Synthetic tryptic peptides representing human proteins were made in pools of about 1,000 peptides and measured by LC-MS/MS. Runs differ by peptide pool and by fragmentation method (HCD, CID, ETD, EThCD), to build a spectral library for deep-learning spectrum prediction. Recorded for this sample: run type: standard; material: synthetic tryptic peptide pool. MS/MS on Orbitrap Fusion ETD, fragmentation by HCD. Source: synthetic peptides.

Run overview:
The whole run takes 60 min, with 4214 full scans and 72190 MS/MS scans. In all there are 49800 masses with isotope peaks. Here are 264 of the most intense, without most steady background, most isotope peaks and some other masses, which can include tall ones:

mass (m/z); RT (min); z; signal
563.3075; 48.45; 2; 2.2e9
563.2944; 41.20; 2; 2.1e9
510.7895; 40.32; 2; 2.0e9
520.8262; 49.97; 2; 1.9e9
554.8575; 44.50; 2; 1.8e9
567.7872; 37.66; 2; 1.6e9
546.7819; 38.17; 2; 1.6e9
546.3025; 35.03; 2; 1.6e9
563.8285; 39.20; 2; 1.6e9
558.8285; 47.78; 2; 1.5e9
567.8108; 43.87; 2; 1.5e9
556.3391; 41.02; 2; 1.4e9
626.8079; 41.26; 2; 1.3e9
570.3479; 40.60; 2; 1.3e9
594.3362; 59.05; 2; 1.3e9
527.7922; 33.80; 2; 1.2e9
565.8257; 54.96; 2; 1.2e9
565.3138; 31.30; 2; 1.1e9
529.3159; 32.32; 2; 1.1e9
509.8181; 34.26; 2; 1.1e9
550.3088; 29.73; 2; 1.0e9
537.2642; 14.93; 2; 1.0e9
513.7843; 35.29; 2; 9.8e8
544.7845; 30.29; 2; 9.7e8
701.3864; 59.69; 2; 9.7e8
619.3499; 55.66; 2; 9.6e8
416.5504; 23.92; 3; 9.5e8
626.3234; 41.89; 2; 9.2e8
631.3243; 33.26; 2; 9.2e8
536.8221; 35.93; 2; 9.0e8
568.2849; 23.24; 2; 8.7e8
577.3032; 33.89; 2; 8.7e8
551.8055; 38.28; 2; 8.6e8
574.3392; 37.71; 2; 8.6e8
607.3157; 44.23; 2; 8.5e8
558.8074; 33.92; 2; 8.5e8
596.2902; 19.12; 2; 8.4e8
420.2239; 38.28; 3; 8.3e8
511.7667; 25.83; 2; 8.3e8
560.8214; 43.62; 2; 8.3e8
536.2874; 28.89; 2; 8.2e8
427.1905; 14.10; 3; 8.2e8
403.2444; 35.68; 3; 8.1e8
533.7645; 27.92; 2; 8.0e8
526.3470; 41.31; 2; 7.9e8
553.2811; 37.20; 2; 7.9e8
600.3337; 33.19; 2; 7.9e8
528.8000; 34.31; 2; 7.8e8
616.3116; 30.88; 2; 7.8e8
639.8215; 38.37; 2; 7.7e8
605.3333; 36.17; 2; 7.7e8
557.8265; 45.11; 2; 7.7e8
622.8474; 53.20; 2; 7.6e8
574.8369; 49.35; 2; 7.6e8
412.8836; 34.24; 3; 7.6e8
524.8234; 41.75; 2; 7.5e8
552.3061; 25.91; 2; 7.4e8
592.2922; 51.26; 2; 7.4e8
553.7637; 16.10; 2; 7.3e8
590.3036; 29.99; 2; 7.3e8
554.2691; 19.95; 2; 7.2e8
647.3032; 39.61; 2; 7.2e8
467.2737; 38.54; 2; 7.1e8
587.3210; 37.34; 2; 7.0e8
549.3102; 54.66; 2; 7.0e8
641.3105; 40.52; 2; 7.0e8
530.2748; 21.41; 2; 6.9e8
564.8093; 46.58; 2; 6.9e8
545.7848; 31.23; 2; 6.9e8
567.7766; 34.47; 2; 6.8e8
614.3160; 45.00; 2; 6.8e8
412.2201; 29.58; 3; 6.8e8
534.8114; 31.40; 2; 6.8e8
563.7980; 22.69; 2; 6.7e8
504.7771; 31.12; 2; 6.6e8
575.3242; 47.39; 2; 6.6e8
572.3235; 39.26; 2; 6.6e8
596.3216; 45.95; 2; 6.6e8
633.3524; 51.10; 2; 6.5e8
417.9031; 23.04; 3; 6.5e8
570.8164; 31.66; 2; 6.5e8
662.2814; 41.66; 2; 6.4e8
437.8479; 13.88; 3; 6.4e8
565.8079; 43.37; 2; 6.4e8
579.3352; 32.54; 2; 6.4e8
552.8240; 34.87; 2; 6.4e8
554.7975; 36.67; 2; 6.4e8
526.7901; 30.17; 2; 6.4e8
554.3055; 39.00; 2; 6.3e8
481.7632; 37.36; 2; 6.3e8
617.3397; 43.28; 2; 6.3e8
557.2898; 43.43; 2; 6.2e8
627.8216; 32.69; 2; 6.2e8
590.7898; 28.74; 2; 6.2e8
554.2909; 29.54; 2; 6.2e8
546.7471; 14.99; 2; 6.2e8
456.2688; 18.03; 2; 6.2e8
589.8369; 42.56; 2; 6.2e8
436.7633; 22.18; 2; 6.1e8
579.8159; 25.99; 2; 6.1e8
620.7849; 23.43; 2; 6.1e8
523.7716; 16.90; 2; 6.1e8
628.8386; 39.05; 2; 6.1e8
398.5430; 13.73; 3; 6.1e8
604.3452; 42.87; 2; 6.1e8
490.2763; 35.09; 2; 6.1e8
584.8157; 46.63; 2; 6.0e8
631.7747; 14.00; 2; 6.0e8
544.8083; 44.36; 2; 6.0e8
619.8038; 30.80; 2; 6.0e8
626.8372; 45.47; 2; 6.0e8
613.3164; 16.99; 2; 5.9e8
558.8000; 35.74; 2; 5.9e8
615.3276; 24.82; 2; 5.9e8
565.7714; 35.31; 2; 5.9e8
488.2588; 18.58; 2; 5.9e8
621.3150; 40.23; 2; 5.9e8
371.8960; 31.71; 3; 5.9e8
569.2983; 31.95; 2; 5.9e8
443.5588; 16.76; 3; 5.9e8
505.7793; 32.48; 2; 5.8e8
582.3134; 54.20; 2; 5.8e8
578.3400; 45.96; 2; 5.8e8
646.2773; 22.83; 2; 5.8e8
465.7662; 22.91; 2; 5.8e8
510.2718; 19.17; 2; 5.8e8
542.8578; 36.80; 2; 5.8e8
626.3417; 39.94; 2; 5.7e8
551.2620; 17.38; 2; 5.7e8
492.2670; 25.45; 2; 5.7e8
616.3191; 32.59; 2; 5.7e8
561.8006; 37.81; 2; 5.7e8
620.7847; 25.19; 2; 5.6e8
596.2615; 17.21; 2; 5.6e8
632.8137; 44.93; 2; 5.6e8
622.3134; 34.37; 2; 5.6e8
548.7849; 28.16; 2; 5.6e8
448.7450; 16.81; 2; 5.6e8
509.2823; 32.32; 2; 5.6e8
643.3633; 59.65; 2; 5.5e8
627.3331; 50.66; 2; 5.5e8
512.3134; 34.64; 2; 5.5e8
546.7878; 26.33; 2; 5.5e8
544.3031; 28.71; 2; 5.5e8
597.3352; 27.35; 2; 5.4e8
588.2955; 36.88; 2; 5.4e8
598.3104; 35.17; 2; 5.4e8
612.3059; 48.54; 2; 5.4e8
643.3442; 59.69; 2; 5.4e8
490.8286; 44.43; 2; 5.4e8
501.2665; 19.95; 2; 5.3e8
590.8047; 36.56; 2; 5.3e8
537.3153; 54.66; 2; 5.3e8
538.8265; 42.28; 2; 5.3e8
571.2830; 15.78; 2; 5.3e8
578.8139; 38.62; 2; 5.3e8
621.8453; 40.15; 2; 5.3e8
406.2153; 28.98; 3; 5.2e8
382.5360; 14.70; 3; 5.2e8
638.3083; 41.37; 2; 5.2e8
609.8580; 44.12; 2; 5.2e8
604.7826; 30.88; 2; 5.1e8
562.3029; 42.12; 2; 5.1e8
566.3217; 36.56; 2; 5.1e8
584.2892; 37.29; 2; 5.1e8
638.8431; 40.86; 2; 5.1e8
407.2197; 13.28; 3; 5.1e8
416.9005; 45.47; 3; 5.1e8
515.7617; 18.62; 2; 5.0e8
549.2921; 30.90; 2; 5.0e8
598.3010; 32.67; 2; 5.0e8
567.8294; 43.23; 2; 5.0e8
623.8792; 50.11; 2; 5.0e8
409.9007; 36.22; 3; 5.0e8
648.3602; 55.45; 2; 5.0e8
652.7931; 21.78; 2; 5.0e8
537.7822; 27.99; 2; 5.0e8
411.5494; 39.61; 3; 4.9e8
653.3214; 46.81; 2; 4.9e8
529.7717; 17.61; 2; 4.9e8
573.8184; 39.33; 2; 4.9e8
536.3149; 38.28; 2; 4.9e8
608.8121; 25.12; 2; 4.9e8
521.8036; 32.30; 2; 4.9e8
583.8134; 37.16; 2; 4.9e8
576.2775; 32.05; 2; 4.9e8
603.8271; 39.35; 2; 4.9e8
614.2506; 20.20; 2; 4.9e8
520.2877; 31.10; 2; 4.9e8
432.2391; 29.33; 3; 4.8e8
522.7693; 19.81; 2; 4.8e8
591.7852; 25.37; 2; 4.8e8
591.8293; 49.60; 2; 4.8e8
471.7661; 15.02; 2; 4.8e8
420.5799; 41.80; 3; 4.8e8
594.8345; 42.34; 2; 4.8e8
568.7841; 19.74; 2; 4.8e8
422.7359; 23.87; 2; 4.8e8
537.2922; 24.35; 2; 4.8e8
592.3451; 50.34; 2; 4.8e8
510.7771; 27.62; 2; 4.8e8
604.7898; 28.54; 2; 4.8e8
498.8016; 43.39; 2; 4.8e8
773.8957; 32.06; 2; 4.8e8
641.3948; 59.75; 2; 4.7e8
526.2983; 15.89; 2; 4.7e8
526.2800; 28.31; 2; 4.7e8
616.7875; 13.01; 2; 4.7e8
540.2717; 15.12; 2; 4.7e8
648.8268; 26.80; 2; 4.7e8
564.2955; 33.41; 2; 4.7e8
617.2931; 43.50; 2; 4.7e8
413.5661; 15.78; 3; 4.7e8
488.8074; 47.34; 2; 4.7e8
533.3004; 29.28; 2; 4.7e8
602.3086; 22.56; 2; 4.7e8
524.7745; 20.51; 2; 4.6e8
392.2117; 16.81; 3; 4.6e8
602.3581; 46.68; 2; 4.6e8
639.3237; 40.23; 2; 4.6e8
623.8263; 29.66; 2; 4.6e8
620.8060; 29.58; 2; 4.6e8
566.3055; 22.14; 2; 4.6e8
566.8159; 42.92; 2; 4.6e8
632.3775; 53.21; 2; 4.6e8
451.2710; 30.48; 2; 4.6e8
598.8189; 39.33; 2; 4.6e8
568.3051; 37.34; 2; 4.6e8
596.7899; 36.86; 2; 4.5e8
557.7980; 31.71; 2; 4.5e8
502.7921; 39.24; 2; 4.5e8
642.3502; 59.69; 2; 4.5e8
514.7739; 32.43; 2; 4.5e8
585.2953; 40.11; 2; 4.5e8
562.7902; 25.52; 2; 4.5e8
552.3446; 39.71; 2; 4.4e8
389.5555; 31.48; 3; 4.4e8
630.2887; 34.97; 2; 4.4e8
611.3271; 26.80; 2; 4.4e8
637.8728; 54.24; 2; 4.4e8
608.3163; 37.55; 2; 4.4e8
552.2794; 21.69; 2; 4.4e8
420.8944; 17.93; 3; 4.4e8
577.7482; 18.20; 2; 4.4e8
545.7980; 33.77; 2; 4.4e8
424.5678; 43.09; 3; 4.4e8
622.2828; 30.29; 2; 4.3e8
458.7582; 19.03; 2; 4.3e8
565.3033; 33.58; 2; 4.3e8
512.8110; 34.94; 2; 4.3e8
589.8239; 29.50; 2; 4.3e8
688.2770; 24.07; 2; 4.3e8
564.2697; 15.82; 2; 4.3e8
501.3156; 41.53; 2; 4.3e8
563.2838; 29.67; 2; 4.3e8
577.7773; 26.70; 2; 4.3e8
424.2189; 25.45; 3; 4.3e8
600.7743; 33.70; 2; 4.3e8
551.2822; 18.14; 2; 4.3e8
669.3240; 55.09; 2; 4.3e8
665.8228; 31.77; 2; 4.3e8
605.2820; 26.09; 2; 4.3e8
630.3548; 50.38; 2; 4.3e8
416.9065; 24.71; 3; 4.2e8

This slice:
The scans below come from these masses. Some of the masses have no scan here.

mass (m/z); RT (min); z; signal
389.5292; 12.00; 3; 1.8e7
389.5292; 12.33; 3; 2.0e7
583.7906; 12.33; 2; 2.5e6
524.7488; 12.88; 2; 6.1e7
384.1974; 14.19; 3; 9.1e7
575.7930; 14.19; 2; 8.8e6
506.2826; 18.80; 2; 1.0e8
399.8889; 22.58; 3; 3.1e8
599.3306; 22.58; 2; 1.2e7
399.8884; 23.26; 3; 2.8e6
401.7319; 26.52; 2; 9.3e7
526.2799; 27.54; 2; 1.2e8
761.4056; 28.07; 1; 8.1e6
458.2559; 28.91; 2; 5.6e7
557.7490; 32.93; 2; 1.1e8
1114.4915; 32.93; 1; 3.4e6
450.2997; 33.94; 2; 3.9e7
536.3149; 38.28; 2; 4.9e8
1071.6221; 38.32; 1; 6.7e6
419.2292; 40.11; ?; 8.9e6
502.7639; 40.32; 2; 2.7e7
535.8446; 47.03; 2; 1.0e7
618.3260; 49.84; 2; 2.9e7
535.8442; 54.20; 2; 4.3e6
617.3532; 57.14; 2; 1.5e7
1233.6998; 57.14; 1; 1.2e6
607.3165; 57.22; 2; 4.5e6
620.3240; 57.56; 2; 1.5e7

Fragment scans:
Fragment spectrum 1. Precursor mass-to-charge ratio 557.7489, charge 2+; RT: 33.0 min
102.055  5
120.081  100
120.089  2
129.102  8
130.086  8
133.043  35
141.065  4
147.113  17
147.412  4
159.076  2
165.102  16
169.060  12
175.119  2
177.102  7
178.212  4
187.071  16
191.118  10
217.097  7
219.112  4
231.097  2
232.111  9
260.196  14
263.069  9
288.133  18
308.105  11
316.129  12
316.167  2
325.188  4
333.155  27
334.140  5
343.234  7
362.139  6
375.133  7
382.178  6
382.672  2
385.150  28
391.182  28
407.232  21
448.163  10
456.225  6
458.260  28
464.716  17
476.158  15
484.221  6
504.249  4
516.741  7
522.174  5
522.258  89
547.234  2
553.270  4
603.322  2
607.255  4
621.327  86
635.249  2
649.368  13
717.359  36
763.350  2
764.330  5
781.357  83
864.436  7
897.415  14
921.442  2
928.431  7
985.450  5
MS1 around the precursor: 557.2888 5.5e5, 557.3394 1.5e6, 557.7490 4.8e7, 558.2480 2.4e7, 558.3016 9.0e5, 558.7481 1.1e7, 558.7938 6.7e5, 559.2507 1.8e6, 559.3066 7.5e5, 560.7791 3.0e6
Hits:
* EGFC(cam)VDM(ox)LK | 99%
Explained peaks:
147.113  y1+
260.196  y2+
407.232  y3+
522.258  y4+
621.327  y5+
781.357  y6+
391.182  y6++
928.431  y7+
464.716  y7++
985.450  y8+
187.071  b2+
334.140  b3+
129.102  y1-H2O+
130.086  y1-NH3+
343.234  y3-CH4SO+
458.260  y4-CH4SO+
504.249  y4-H2O+
603.322  y5-H2O+
717.359  y6-CH4SO+
763.350  y6-H2O+
764.330  y6-NH3+
382.178  y6-H2O++
382.672  y6-NH3++
864.436  y7-CH4SO+
921.442  y8-CH4SO+
484.221  y8-H2O++
169.060  b2-H2O+
316.129  b3-H2O+
476.158  b4-H2O+
102.055  a1+
159.076  a2+
263.069  int(DM(ox))
308.105  int(FC(cam))
362.139  int(VDM(ox))
375.133  int(C(cam)VD)
522.174  int(C(cam)VDM(ox))
120.081  immonium F
133.043  immonium C(cam)

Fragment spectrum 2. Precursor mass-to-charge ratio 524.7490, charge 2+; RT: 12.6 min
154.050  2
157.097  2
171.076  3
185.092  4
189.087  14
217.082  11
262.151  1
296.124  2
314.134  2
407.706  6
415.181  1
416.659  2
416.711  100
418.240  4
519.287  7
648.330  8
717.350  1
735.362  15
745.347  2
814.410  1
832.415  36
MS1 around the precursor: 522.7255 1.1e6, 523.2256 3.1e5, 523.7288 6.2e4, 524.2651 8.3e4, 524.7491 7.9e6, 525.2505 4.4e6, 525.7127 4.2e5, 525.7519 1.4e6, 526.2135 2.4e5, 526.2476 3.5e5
Hits:
* SEPSETGVSR | 99%
Explained peaks:
262.151  y2+
418.240  y4+
519.287  y5+
648.330  y6+
735.362  y7+
832.415  y8+
416.711  y8++
217.082  b2+
314.134  b3+
717.350  y7-H2O+
814.410  y8-H2O+
407.706  y8-H2O++
296.124  b3-H2O+
189.087  a2+
157.097  int(GV)
185.092  int(PS)
415.181  int(PSET)

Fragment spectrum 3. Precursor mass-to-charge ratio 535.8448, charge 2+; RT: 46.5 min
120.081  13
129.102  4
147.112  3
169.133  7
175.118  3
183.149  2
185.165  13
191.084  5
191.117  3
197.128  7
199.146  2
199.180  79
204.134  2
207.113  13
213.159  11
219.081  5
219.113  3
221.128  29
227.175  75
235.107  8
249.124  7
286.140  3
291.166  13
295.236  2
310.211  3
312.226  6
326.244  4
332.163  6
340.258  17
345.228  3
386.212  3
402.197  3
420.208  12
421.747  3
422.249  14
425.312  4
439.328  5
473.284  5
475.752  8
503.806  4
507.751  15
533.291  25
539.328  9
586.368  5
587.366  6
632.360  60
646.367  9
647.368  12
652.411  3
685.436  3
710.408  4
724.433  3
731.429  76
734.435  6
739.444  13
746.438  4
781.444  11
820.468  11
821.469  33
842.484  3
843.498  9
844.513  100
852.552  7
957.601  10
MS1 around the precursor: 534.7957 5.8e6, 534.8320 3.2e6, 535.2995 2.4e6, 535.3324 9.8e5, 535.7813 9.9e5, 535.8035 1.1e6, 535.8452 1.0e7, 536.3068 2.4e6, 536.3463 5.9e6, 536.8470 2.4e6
Hits:
* LLIVVLESGK | 99%
Explained peaks:
147.112  y1+
204.134  y2+
291.166  y3+
420.208  y4+
533.291  y5+
632.360  y6+
731.429  y7+
844.513  y8+
957.601  y9+
227.175  b2+
340.258  b3+
439.328  b4+
129.102  y1-H2O+
402.197  y4-H2O+
199.180  a2+
185.165  int(IV-CO)
199.146  int(VV)
213.159  int(IV)
312.226  int(IVV)
326.244  int(LIV)
425.312  int(LIVV)

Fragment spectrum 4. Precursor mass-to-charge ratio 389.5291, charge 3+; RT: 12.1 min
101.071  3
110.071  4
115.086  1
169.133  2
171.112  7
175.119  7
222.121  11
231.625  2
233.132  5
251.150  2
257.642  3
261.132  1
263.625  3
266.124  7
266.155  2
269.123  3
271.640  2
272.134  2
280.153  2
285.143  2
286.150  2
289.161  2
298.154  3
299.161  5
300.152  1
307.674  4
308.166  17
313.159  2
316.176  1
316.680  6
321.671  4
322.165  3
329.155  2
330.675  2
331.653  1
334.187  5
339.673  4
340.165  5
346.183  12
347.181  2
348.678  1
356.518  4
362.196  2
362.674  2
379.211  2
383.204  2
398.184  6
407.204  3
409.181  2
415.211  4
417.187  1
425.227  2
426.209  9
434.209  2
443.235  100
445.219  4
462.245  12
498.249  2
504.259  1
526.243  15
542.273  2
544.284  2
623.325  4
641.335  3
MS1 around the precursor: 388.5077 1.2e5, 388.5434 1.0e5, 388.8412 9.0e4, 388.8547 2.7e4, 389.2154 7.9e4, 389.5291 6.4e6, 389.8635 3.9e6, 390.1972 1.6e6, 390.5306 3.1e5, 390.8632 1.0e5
Hits:
* M(ox)LHQPTPGNR | 99%
Explained peaks:
175.119  y1+
289.161  y2+
346.183  y3+
443.235  y4+
222.121  y4++
544.284  y5+
641.335  y6+
398.184  b3+
526.243  b4+
263.625  b4++
362.674  b6++
272.134  y2-NH3+
329.155  y3-NH3+
425.227  y4-H2O+
426.209  y4-NH3+
623.325  y6-H2O+
445.219  y8-NH3++
334.187  b3-CH4SO+
462.245  b4-CH4SO+
233.132  a2+
498.249  a4+
251.150  int(LH)
266.124  int(HQ)
269.123  int(PGN)
379.211  int(LHQ)
101.071  immonium Q
110.071  immonium H
347.181  y3+ M+1

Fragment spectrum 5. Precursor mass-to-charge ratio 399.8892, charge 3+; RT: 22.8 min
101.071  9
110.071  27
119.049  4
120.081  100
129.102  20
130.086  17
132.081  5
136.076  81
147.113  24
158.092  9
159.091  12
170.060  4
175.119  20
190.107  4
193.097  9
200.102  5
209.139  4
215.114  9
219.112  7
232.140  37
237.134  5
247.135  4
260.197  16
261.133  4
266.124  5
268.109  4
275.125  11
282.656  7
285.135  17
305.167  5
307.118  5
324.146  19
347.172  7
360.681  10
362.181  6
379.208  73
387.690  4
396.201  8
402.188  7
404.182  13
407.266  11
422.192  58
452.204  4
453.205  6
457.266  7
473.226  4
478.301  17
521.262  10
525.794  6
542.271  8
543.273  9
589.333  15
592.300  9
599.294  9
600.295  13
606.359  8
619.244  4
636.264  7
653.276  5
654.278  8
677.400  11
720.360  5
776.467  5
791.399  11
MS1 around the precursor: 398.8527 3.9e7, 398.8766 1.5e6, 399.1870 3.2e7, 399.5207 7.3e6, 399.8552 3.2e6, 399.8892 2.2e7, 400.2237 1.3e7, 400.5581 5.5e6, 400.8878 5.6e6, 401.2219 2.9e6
Hits:
* FHHVAQAFLK | 99%
Explained peaks:
147.113  y1+
260.197  y2+
407.266  y3+
478.301  y4+
606.359  y5+
677.400  y6+
776.467  y7+
457.266  y8++
525.794  y9++
285.135  b2+
422.192  b3+
521.262  b4+
261.133  b4++
592.300  b5+
720.360  b6+
360.681  b6++
791.399  b7+
396.201  b7++
129.102  y1-H2O+
130.086  y1-NH3+
589.333  y5-NH3+
404.182  b3-H2O+
387.690  b7-NH3++
200.102  int(AQ)
209.139  int(HV-CO)
219.112  int(AF)
237.134  int(HV)
275.125  int(HH)
347.172  int(QAF)
101.071  immonium Q
110.071  immonium H
120.081  immonium F
Probably mixed in: WHQGSGYFGR, 3+, precursor 398.85. Ions: y1+ 175.119, y2+ 232.140, b2+ 324.146, y3+ 379.208, b3+ 452.204, y4+ 542.271, y5+ 599.294, b6+ 653.276

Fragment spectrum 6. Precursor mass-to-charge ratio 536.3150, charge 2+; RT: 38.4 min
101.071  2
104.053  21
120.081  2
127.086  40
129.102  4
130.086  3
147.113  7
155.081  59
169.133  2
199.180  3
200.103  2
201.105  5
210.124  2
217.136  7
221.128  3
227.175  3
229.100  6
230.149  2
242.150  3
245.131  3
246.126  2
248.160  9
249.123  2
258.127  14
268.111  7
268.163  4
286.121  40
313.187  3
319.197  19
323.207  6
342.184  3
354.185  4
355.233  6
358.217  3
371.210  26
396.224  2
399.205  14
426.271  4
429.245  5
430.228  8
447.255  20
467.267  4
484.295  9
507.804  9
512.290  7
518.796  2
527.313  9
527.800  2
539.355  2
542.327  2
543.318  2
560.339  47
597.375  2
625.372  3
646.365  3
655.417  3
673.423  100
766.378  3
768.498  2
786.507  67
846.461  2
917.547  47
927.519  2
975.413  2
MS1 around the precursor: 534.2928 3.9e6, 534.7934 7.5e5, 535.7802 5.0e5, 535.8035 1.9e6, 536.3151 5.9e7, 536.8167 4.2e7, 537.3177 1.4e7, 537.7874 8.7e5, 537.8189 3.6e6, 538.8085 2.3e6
Hits:
* GPMILLQATK | 99%
Explained peaks:
147.113  y1+
248.160  y2+
319.197  y3+
447.255  y4+
560.339  y5+
673.423  y6+
786.507  y7+
917.547  y8+
507.804  y9++
155.081  b2+
286.121  b3+
399.205  b4+
512.290  b5+
625.372  b6+
129.102  y1-H2O+
130.086  y1-NH3+
230.149  y2-H2O+
429.245  y4-H2O+
430.228  y4-NH3+
542.327  y5-H2O+
543.318  y5-NH3+
655.417  y6-H2O+
768.498  y7-H2O+
268.111  b3-H2O+
127.086  a2+
258.127  a3+
371.210  a4+
484.295  a5+
597.375  a6+
527.313  p-H2O++
527.800  p-NH3++
199.180  int(IL-CO)
200.103  int(QA)
201.105  int(PM-CO)
217.136  int(MI-CO)
227.175  int(IL)
229.100  int(PM)
242.150  int(LQ)
245.131  int(MI)
313.187  int(LQA)
342.184  int(PMI)
355.233  int(LLQ)
358.217  int(MIL)
426.271  int(LLQA)
101.071  immonium Q
104.053  immonium M

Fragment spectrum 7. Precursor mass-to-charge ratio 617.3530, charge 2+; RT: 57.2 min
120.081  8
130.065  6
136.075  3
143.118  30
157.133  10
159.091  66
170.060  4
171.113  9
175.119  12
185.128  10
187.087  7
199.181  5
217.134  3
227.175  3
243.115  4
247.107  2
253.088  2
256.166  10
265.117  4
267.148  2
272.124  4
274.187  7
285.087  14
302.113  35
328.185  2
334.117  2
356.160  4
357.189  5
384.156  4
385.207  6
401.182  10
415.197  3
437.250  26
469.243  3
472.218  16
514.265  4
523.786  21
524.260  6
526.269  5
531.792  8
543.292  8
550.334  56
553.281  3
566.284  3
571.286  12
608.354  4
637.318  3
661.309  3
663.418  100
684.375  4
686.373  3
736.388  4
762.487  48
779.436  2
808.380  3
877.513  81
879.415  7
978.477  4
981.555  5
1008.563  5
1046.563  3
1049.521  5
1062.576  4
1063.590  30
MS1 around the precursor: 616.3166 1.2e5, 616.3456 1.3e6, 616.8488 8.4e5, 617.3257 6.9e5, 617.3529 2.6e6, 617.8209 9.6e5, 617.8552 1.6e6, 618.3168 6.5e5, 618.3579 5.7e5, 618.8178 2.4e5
Hits:
* GLWDVIIYVR | 99%
Explained peaks:
175.119  y1+
274.187  y2+
437.250  y3+
550.334  y4+
663.418  y5+
762.487  y6+
877.513  y7+
1063.590  y8+
171.113  b2+
357.189  b3+
472.218  b4+
571.286  b5+
684.375  b6+
1046.563  y8-NH3+
523.786  y8-NH3++
553.281  b5-H2O+
779.436  b7-H2O+
143.118  a2+
543.292  a5+
199.181  int(II-CO)
227.175  int(II)
302.113  int(WD)
328.185  int(DVI)
401.182  int(WDV)
415.197  int(LWD)
514.265  int(LWDV)
136.075  immonium Y
159.091  immonium W

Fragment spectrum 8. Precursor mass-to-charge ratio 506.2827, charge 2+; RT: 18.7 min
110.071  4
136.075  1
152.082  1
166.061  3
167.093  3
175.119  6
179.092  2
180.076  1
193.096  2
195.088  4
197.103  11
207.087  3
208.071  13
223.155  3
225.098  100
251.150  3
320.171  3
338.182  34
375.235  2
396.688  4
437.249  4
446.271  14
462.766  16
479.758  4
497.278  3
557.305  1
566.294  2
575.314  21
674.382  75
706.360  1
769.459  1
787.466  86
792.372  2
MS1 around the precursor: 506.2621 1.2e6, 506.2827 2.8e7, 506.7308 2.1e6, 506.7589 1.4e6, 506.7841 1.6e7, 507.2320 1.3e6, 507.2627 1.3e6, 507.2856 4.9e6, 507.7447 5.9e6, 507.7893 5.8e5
Hits:
* SHIVEASIR | 99%
Explained peaks:
175.119  y1+
375.235  y3+
446.271  y4+
575.314  y5+
674.382  y6+
787.466  y7+
462.766  y8++
225.098  b2+
338.182  b3+
437.249  b4+
566.294  b5+
557.305  y5-H2O+
769.459  y7-H2O+
207.087  b2-H2O+
320.171  b3-H2O+
197.103  a2+
497.278  p-H2O++
223.155  int(HI-CO)
251.150  int(HI)
110.071  immonium H

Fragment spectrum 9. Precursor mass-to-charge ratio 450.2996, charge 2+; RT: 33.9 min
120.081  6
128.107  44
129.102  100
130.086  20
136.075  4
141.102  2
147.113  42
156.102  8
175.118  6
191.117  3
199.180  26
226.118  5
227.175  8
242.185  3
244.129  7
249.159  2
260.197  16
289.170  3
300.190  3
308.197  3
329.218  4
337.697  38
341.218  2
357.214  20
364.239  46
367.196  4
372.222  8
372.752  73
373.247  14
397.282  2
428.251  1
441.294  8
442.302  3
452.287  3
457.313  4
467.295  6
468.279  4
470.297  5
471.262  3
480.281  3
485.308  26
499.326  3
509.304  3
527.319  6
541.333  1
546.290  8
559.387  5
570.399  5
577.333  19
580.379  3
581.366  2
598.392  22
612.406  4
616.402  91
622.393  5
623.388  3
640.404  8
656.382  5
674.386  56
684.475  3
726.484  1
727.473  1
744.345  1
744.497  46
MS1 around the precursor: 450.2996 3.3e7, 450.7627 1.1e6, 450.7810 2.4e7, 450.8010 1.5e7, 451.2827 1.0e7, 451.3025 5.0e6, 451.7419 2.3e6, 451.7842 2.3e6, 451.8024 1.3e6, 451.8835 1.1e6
Hits:
* KDLLGIIK | 95%
Explained peaks:
147.113  y1+
260.197  y2+
244.129  b2+
357.214  b3+
470.297  b4+
527.319  b5+
640.404  b6+
129.102  y1-H2O+
130.086  y1-NH3+
242.185  y2-H2O+
226.118  b2-H2O+
452.287  b4-H2O+
509.304  b5-H2O+
622.393  b6-H2O+
329.218  a3+
442.302  a4+
499.326  a5+
612.406  a6+
441.294  p-H2O++
623.388  b6-H2O+ M+1

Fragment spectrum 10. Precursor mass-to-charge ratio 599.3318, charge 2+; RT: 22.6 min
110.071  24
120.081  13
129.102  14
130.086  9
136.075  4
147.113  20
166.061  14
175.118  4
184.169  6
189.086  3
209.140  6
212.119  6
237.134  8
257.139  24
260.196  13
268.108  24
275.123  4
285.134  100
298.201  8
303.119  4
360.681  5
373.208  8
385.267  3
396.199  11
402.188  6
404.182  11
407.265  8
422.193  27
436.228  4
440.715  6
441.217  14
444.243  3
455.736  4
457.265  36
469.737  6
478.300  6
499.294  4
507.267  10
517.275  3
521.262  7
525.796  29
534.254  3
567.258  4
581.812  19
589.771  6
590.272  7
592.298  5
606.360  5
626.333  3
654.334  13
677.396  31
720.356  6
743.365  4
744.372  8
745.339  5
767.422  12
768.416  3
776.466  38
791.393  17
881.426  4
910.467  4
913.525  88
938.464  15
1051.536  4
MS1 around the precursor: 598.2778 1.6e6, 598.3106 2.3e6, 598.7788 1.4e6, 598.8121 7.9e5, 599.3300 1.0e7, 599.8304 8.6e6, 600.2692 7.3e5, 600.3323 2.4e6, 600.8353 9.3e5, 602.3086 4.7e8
The same neutral mass as scan 5, at another charge and at about the same time. The peaks in common include that scan's y2+, y3+, y4+, y5+, y6+, y7+, y8++ and y9++.
Hits:
* FHHVAQAFLK | 99%
Explained peaks:
147.113  y1+
260.196  y2+
407.265  y3+
478.300  y4+
606.360  y5+
677.396  y6+
776.466  y7+
913.525  y8+
457.265  y8++
525.796  y9++
285.134  b2+
422.193  b3+
521.262  b4+
592.298  b5+
720.356  b6+
360.681  b6++
791.393  b7+
396.199  b7++
938.464  b8+
469.737  b8++
129.102  y1-H2O+
130.086  y1-NH3+
404.182  b3-H2O+
517.275  b9-H2O++
257.139  a2+
910.467  a8+
209.140  int(HV-CO)
237.134  int(HV)
275.123  int(HH)
436.228  int(HVAQ)
110.071  immonium H
120.081  immonium F

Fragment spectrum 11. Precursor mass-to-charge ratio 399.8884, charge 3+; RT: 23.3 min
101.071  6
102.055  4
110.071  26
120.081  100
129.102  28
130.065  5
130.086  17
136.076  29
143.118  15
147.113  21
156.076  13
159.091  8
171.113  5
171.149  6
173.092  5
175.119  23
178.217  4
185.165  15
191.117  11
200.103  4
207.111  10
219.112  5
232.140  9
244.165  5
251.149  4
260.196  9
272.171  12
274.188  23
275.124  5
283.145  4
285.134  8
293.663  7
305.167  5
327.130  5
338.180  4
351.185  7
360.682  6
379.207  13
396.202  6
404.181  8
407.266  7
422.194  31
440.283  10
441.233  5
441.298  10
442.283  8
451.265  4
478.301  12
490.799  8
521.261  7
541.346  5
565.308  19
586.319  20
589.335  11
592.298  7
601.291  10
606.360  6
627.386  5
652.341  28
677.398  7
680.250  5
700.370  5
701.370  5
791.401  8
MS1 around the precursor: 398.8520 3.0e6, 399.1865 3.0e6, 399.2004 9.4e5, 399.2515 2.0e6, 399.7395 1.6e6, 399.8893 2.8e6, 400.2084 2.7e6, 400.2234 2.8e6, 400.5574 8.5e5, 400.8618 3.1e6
Same precursor as scan 5 and at about the same time. Recurring here: that scan's b7+, b7++, y1+, y2+, y3+, y4+, y5+ and y6+.
Hits:
* FHHVAQAFLK | 99%
Explained peaks:
147.113  y1+
260.196  y2+
407.266  y3+
478.301  y4+
606.360  y5+
677.398  y6+
285.134  b2+
422.194  b3+
521.261  b4+
592.298  b5+
360.682  b6++
791.401  b7+
396.202  b7++
129.102  y1-H2O+
130.086  y1-NH3+
589.335  y5-NH3+
404.181  b3-H2O+
101.071  immonium Q
110.071  immonium H
120.081  immonium F

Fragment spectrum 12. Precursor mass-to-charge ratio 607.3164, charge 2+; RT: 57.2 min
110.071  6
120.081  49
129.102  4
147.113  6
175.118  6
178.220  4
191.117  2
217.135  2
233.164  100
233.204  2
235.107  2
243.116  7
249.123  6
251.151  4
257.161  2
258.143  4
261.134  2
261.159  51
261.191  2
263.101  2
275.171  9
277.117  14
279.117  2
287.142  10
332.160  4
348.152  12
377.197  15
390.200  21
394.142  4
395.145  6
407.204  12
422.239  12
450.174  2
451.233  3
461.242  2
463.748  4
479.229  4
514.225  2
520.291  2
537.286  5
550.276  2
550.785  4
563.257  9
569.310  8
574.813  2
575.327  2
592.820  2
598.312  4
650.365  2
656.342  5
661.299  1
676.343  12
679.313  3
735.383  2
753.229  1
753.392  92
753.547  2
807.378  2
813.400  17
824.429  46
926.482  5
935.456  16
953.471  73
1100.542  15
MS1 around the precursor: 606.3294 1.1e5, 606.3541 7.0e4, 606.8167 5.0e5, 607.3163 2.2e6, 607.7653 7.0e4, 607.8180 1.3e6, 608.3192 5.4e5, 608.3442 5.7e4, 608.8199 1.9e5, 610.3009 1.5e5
Hits:
* LFEAPSFFQK | 99%
Explained peaks:
147.113  y1+
275.171  y2+
422.239  y3+
569.310  y4+
656.342  y5+
753.392  y6+
377.197  y6++
824.429  y7+
953.471  y8+
1100.542  y9+
261.159  b2+
390.200  b3+
461.242  b4+
129.102  y1-H2O+
257.161  y2-H2O+
258.143  y2-NH3+
735.383  y6-H2O+
935.456  y8-H2O+
233.164  a2+
598.312  p-H2O++
235.107  int(SF)
249.123  int(FE-CO)
277.117  int(FE)
332.160  int(PSF)
348.152  int(FEA)
479.229  int(PSFF)
120.081  immonium F

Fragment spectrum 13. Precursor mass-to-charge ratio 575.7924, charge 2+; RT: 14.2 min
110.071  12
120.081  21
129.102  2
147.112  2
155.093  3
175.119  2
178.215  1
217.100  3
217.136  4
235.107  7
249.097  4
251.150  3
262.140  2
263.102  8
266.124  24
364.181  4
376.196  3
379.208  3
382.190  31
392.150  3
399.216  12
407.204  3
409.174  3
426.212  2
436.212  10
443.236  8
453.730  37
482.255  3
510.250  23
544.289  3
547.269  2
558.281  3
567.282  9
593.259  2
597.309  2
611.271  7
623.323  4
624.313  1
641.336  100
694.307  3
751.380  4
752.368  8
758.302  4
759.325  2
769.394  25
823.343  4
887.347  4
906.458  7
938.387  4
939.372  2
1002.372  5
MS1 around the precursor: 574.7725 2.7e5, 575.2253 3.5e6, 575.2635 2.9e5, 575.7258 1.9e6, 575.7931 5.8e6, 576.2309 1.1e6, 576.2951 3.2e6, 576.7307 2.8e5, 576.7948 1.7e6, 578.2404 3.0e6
Against scan 4, this peptide measures about 16.00 Da lighter. Recurring here: that scan's y1+, y4+, y5+ and y6+. Shifted by that mass: that scan's b3+ to 382.190, b4+ to 510.250.
Hits:
* MLHQPTPGNR | 99%
Explained peaks:
175.119  y1+
443.236  y4+
544.289  y5+
641.336  y6+
769.394  y7+
906.458  y8+
453.730  y8++
382.190  b3+
510.250  b4+
426.212  y4-NH3+
623.323  y6-H2O+
624.313  y6-NH3+
751.380  y7-H2O+
752.368  y7-NH3+
376.196  y7-H2O++
364.181  b3-H2O+
217.136  a2+
482.255  a4+
567.282  p-NH3++
251.150  int(LH)
266.124  int(HQ)
379.208  int(LHQ)
110.071  immonium H

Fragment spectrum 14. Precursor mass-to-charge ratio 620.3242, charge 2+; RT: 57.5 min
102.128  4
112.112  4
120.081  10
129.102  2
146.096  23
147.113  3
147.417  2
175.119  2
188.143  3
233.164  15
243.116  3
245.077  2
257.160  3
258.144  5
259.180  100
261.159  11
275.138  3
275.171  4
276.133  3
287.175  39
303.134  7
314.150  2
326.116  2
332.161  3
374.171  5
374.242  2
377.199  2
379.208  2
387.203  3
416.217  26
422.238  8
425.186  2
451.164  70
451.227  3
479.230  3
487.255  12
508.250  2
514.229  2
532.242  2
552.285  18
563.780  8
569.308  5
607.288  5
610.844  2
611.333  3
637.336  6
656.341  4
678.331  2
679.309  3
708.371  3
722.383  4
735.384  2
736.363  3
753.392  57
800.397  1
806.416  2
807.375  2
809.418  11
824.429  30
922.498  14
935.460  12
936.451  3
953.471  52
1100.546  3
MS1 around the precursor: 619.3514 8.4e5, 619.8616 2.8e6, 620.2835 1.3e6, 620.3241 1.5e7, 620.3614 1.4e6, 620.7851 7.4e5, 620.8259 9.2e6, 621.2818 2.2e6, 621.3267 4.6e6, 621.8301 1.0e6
Relative to scan 12, this peptide measures about 26.02 Da heavier. Recurring here: scan 12's y3+, y4+, y5+, y6+, y6++, y7+, y8+ and y9+. Shifted by that mass: that scan's b2+ to 287.175, b3+ to 416.217, b4+ to 487.255.
Hits:
* (+26)-LFEAPSFFQK | 80%
* other | 20%
Explained peaks:
147.113  y1+
275.171  y2+
422.238  y3+
569.308  y4+
656.341  y5+
753.392  y6+
377.199  y6++
824.429  y7+
953.471  y8+
1100.546  y9+
287.175  b2+
416.217  b3+
487.255  b4+
129.102  y1-H2O+
257.160  y2-H2O+
258.144  y2-NH3+
552.285  y4-NH3+
735.384  y6-H2O+
736.363  y6-NH3+
806.416  y7-H2O+
935.460  y8-H2O+
936.451  y8-NH3+
800.397  b7-H2O+
112.112  a1+
259.180  a2+
276.133  int(FQ)
314.150  int(PSF-H2O)
332.161  int(PSF)
479.230  int(PSFF)
607.288  int(PSFFQ)
120.081  immonium F

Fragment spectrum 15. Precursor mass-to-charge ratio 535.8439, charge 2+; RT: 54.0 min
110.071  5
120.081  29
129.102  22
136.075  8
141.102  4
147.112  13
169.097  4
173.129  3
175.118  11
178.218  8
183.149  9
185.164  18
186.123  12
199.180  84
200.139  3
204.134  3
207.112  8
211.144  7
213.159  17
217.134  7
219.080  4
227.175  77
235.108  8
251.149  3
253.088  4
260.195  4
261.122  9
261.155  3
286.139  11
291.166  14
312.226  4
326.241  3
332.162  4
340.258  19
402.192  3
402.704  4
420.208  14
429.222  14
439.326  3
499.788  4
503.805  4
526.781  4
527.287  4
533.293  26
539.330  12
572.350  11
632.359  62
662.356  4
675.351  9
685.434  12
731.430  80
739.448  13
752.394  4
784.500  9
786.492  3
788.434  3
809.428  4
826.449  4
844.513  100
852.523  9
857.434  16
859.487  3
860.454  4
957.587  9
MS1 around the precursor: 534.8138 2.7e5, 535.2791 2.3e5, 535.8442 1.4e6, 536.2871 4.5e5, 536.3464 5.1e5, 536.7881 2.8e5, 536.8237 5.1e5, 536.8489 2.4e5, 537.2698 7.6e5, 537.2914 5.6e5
The same precursor as scan 3, but 8 min later. The peaks in common include that scan's y2+, y3+, y4+, y5+, y6+, y7+, y8+ and y9+.
Hits:
* LLIVVLESGK | 99%
Explained peaks:
147.112  y1+
204.134  y2+
291.166  y3+
420.208  y4+
533.293  y5+
632.359  y6+
731.430  y7+
844.513  y8+
957.587  y9+
227.175  b2+
340.258  b3+
439.326  b4+
129.102  y1-H2O+
186.123  y2-H2O+
402.192  y4-H2O+
199.180  a2+
185.164  int(IV-CO)
213.159  int(IV)
312.226  int(IVV)
326.241  int(LIV)

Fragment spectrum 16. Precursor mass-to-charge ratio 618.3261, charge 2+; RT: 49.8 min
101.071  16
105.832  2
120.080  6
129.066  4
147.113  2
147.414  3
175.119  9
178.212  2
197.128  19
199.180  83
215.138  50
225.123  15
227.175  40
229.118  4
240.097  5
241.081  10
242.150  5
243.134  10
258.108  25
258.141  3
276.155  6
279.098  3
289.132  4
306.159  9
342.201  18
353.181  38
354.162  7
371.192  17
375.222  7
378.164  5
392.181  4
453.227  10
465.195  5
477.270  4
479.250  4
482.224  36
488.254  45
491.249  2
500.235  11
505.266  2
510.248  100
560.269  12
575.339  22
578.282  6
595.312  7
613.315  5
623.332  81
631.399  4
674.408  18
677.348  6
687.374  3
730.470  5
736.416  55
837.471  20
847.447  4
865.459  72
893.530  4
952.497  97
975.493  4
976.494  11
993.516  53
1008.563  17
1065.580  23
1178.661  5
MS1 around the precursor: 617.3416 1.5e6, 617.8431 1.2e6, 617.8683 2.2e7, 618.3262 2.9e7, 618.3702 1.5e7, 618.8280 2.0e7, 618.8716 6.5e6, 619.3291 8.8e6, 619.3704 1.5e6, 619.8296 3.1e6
Hits:
* EIQELLGFMR | 99%
Explained peaks:
175.119  y1+
306.159  y2+
453.227  y3+
510.248  y4+
623.332  y5+
736.416  y6+
865.459  y7+
993.516  y8+
243.134  b2+
371.192  b3+
500.235  b4+
613.315  b5+
289.132  y2-NH3+
847.447  y7-H2O+
976.494  y8-NH3+
488.254  y8-H2O++
225.123  b2-H2O+
353.181  b3-H2O+
354.162  b3-NH3+
482.224  b4-H2O+
595.312  b5-H2O+
215.138  a2+
199.180  int(LL-CO)
227.175  int(LL)
240.097  int(QE-H2O)
242.150  int(IQ)
258.108  int(QE)
101.071  immonium Q
120.080  immonium F

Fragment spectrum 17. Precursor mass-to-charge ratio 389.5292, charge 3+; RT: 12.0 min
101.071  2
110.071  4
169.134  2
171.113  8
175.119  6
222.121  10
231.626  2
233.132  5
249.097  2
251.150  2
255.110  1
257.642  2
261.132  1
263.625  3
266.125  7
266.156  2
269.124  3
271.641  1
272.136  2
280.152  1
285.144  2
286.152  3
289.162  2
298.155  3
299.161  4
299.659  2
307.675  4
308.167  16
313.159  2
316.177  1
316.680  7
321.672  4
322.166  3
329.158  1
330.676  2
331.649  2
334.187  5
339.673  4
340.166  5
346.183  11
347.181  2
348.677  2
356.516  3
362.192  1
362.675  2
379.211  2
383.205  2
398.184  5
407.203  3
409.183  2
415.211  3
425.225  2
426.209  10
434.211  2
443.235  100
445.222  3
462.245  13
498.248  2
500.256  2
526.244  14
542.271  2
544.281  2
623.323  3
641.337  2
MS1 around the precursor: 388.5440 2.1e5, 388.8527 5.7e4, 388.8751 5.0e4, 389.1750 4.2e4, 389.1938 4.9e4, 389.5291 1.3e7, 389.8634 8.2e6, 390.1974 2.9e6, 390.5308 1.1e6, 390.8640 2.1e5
Same precursor as scan 4 and at about the same time. Recurring here: scan 4's b6++, y1+, y2+, y3+, y4+, y4++, y5+ and y6+.
Hits:
* M(ox)LHQPTPGNR | 99%
Explained peaks:
175.119  y1+
289.162  y2+
346.183  y3+
443.235  y4+
222.121  y4++
544.281  y5+
641.337  y6+
398.184  b3+
526.244  b4+
263.625  b4++
362.675  b6++
272.136  y2-NH3+
329.158  y3-NH3+
425.225  y4-H2O+
426.209  y4-NH3+
623.323  y6-H2O+
334.187  b3-CH4SO+
462.245  b4-CH4SO+
255.110  b4-NH3++
233.132  a2+
498.248  a4+
251.150  int(LH)
266.125  int(HQ)
269.124  int(PGN)
379.211  int(LHQ)
101.071  immonium Q
110.071  immonium H
347.181  y3+ M+1

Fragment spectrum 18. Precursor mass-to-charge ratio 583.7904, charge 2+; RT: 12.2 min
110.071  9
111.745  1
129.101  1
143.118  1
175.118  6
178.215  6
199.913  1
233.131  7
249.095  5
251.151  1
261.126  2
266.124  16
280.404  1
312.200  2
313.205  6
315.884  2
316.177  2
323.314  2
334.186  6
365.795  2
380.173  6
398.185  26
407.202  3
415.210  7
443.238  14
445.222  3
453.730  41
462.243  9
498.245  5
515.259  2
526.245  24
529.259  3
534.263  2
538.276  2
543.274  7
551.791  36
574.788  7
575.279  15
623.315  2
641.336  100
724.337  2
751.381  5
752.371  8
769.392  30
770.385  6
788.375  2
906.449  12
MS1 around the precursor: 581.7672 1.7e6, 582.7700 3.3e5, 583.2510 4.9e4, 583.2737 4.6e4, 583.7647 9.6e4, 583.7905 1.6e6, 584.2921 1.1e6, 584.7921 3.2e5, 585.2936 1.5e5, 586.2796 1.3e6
Same neutral mass as scan 17, at another charge and at about the same time. Recurring here: scan 17's b3+, b4+, y1+, y4+ and y6+.
Hits:
* M(ox)LHQPTPGNR | 99%
Explained peaks:
175.118  y1+
443.238  y4+
641.336  y6+
769.392  y7+
906.449  y8+
453.730  y8++
261.126  b2+
398.185  b3+
526.245  b4+
724.337  b6+
751.381  y7-H2O+
752.371  y7-NH3+
445.222  y8-NH3++
334.186  b3-CH4SO+
380.173  b3-H2O+
462.243  b4-CH4SO+
233.131  a2+
498.245  a4+
551.791  p-CH4SO++
574.788  p-H2O++
575.279  p-NH3++
251.151  int(LH)
266.124  int(HQ)
110.071  immonium H
770.385  y7+ M+1

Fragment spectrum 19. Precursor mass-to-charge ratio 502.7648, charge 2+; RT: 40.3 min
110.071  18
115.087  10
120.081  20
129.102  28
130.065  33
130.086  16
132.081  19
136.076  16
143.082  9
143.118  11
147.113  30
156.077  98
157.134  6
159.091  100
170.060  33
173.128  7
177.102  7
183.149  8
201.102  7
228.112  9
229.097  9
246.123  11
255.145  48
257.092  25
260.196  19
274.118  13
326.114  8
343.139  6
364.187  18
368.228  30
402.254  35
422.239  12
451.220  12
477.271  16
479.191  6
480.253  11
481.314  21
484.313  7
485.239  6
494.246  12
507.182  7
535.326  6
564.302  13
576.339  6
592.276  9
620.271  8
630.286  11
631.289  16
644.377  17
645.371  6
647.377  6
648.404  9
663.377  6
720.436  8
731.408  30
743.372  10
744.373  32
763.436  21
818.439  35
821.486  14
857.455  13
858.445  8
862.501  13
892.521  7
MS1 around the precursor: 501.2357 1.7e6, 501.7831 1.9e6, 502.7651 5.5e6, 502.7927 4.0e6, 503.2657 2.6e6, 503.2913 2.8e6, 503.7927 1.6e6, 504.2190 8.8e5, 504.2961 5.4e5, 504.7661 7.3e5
Hits: unidentified

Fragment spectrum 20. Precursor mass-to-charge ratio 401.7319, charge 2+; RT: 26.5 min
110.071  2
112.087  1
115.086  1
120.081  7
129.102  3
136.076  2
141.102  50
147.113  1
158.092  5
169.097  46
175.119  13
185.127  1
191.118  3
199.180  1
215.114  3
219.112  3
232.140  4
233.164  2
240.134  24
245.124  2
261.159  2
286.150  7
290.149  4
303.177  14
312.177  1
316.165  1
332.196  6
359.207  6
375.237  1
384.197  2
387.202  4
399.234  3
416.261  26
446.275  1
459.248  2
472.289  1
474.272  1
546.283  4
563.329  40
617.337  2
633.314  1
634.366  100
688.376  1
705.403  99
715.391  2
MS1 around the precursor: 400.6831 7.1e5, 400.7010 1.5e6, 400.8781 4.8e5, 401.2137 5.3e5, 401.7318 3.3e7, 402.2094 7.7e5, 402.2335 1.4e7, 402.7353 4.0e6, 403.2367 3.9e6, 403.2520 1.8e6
Hits:
* PAAFLAGR | 99%
Explained peaks:
175.119  y1+
232.140  y2+
303.177  y3+
416.261  y4+
563.329  y5+
634.366  y6+
705.403  y7+
169.097  b2+
240.134  b3+
387.202  b4+
158.092  y1-NH3+
215.114  y2-NH3+
286.150  y3-NH3+
399.234  y4-NH3+
617.337  y6-NH3+
688.376  y7-NH3+
141.102  a2+
359.207  a4+
185.127  int(LA)
191.118  int(AF-CO)
219.112  int(AF)
233.164  int(FL-CO)
261.159  int(FL)
290.149  int(AAF)
332.196  int(AFL)
112.087  immonium R-NH3
120.081  immonium F

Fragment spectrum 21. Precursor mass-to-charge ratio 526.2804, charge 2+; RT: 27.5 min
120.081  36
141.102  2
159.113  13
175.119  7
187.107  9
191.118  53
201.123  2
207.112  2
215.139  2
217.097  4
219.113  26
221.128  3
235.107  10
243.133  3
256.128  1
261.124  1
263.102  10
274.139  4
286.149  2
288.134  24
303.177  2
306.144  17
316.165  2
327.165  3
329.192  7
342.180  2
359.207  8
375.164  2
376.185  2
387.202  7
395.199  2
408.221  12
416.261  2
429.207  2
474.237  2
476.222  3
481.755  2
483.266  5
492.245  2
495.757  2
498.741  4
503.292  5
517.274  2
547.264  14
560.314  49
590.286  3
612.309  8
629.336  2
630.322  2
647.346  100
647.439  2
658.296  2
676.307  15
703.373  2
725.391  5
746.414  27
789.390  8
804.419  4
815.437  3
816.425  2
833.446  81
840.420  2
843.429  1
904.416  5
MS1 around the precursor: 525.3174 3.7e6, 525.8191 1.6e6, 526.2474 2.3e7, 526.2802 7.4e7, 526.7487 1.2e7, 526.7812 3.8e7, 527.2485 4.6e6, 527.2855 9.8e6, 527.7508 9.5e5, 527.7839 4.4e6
Hits:
* AFSVSGSLQR | 99%
Explained peaks:
175.119  y1+
303.177  y2+
416.261  y3+
503.292  y4+
560.314  y5+
647.346  y6+
746.414  y7+
833.446  y8+
219.113  b2+
306.144  b3+
492.245  b5+
286.149  y2-NH3+
629.336  y6-H2O+
630.322  y6-NH3+
815.437  y8-H2O+
816.425  y8-NH3+
408.221  y8-H2O++
481.755  y9-H2O++
288.134  b3-H2O+
387.202  b4-H2O+
474.237  b5-H2O+
191.118  a2+
517.274  p-H2O++
159.113  int(SV-CO)
187.107  int(SV)
201.123  int(SL)
207.112  int(FS-CO)
217.097  int(FS-H2O)
235.107  int(FS)
256.128  int(SVS-H2O)
274.139  int(SVS)
120.081  immonium F

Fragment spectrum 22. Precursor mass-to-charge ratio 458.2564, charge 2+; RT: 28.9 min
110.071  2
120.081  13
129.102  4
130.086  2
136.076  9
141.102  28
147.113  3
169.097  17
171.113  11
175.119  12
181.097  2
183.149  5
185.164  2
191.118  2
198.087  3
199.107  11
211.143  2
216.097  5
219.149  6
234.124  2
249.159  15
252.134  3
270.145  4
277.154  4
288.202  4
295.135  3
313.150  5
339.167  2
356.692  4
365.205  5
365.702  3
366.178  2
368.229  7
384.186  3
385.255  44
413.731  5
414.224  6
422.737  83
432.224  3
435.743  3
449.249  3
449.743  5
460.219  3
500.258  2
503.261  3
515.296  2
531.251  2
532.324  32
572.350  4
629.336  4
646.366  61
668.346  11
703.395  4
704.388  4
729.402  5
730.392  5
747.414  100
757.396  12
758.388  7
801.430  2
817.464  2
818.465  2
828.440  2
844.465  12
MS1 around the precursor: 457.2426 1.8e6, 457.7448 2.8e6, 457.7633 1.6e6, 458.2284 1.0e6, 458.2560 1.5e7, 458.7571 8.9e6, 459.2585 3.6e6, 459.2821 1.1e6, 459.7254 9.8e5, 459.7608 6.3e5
Hits:
* APTNFPLR | 99%
Explained peaks:
175.119  y1+
288.202  y2+
385.255  y3+
532.324  y4+
646.366  y5+
747.414  y6+
844.465  y7+
422.737  y7++
169.097  b2+
270.145  b3+
384.186  b4+
531.251  b5+
368.229  y3-NH3+
515.296  y4-NH3+
629.336  y5-NH3+
729.402  y6-H2O+
730.392  y6-NH3+
365.205  y6-H2O++
413.731  y7-H2O++
414.224  y7-NH3++
252.134  b3-H2O+
366.178  b4-H2O+
141.102  a2+
503.261  a5+
449.249  p-H2O++
449.743  p-NH3++
171.113  int(PT-CO)
181.097  int(PT-H2O)
183.149  int(PL-CO)
198.087  int(TN-H2O)
199.107  int(PT)
211.143  int(PL)
216.097  int(TN)
295.135  int(PTN-H2O)
313.150  int(PTN)
460.219  int(PTNF)
120.081  immonium F
365.702  y6-H2O++ M+1

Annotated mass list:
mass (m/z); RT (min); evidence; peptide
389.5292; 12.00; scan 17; M(ox)LHQPTPGNR
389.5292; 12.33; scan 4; M(ox)LHQPTPGNR
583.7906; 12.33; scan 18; M(ox)LHQPTPGNR
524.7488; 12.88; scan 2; SEPSETGVSR
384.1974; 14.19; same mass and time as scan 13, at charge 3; MLHQPTPGNR
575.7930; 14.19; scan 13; MLHQPTPGNR
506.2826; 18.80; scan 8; SHIVEASIR
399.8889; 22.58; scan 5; FHHVAQAFLK
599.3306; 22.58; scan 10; FHHVAQAFLK
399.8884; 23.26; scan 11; FHHVAQAFLK
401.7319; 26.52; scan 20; PAAFLAGR
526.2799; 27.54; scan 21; AFSVSGSLQR
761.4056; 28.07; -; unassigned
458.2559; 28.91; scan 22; APTNFPLR
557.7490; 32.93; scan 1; EGFC(cam)VDM(ox)LK
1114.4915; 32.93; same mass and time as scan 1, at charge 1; EGFC(cam)VDM(ox)LK
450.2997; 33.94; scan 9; KDLLGIIK
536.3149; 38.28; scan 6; GPMILLQATK
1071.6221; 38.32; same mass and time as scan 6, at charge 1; GPMILLQATK
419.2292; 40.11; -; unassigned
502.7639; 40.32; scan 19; unassigned
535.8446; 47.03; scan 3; LLIVVLESGK
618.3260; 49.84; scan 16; EIQELLGFMR
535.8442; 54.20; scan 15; LLIVVLESGK
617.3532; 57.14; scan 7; GLWDVIIYVR
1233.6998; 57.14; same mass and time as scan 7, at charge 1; GLWDVIIYVR
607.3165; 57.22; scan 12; LFEAPSFFQK
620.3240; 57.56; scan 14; (+26)-LFEAPSFFQK (uncertain)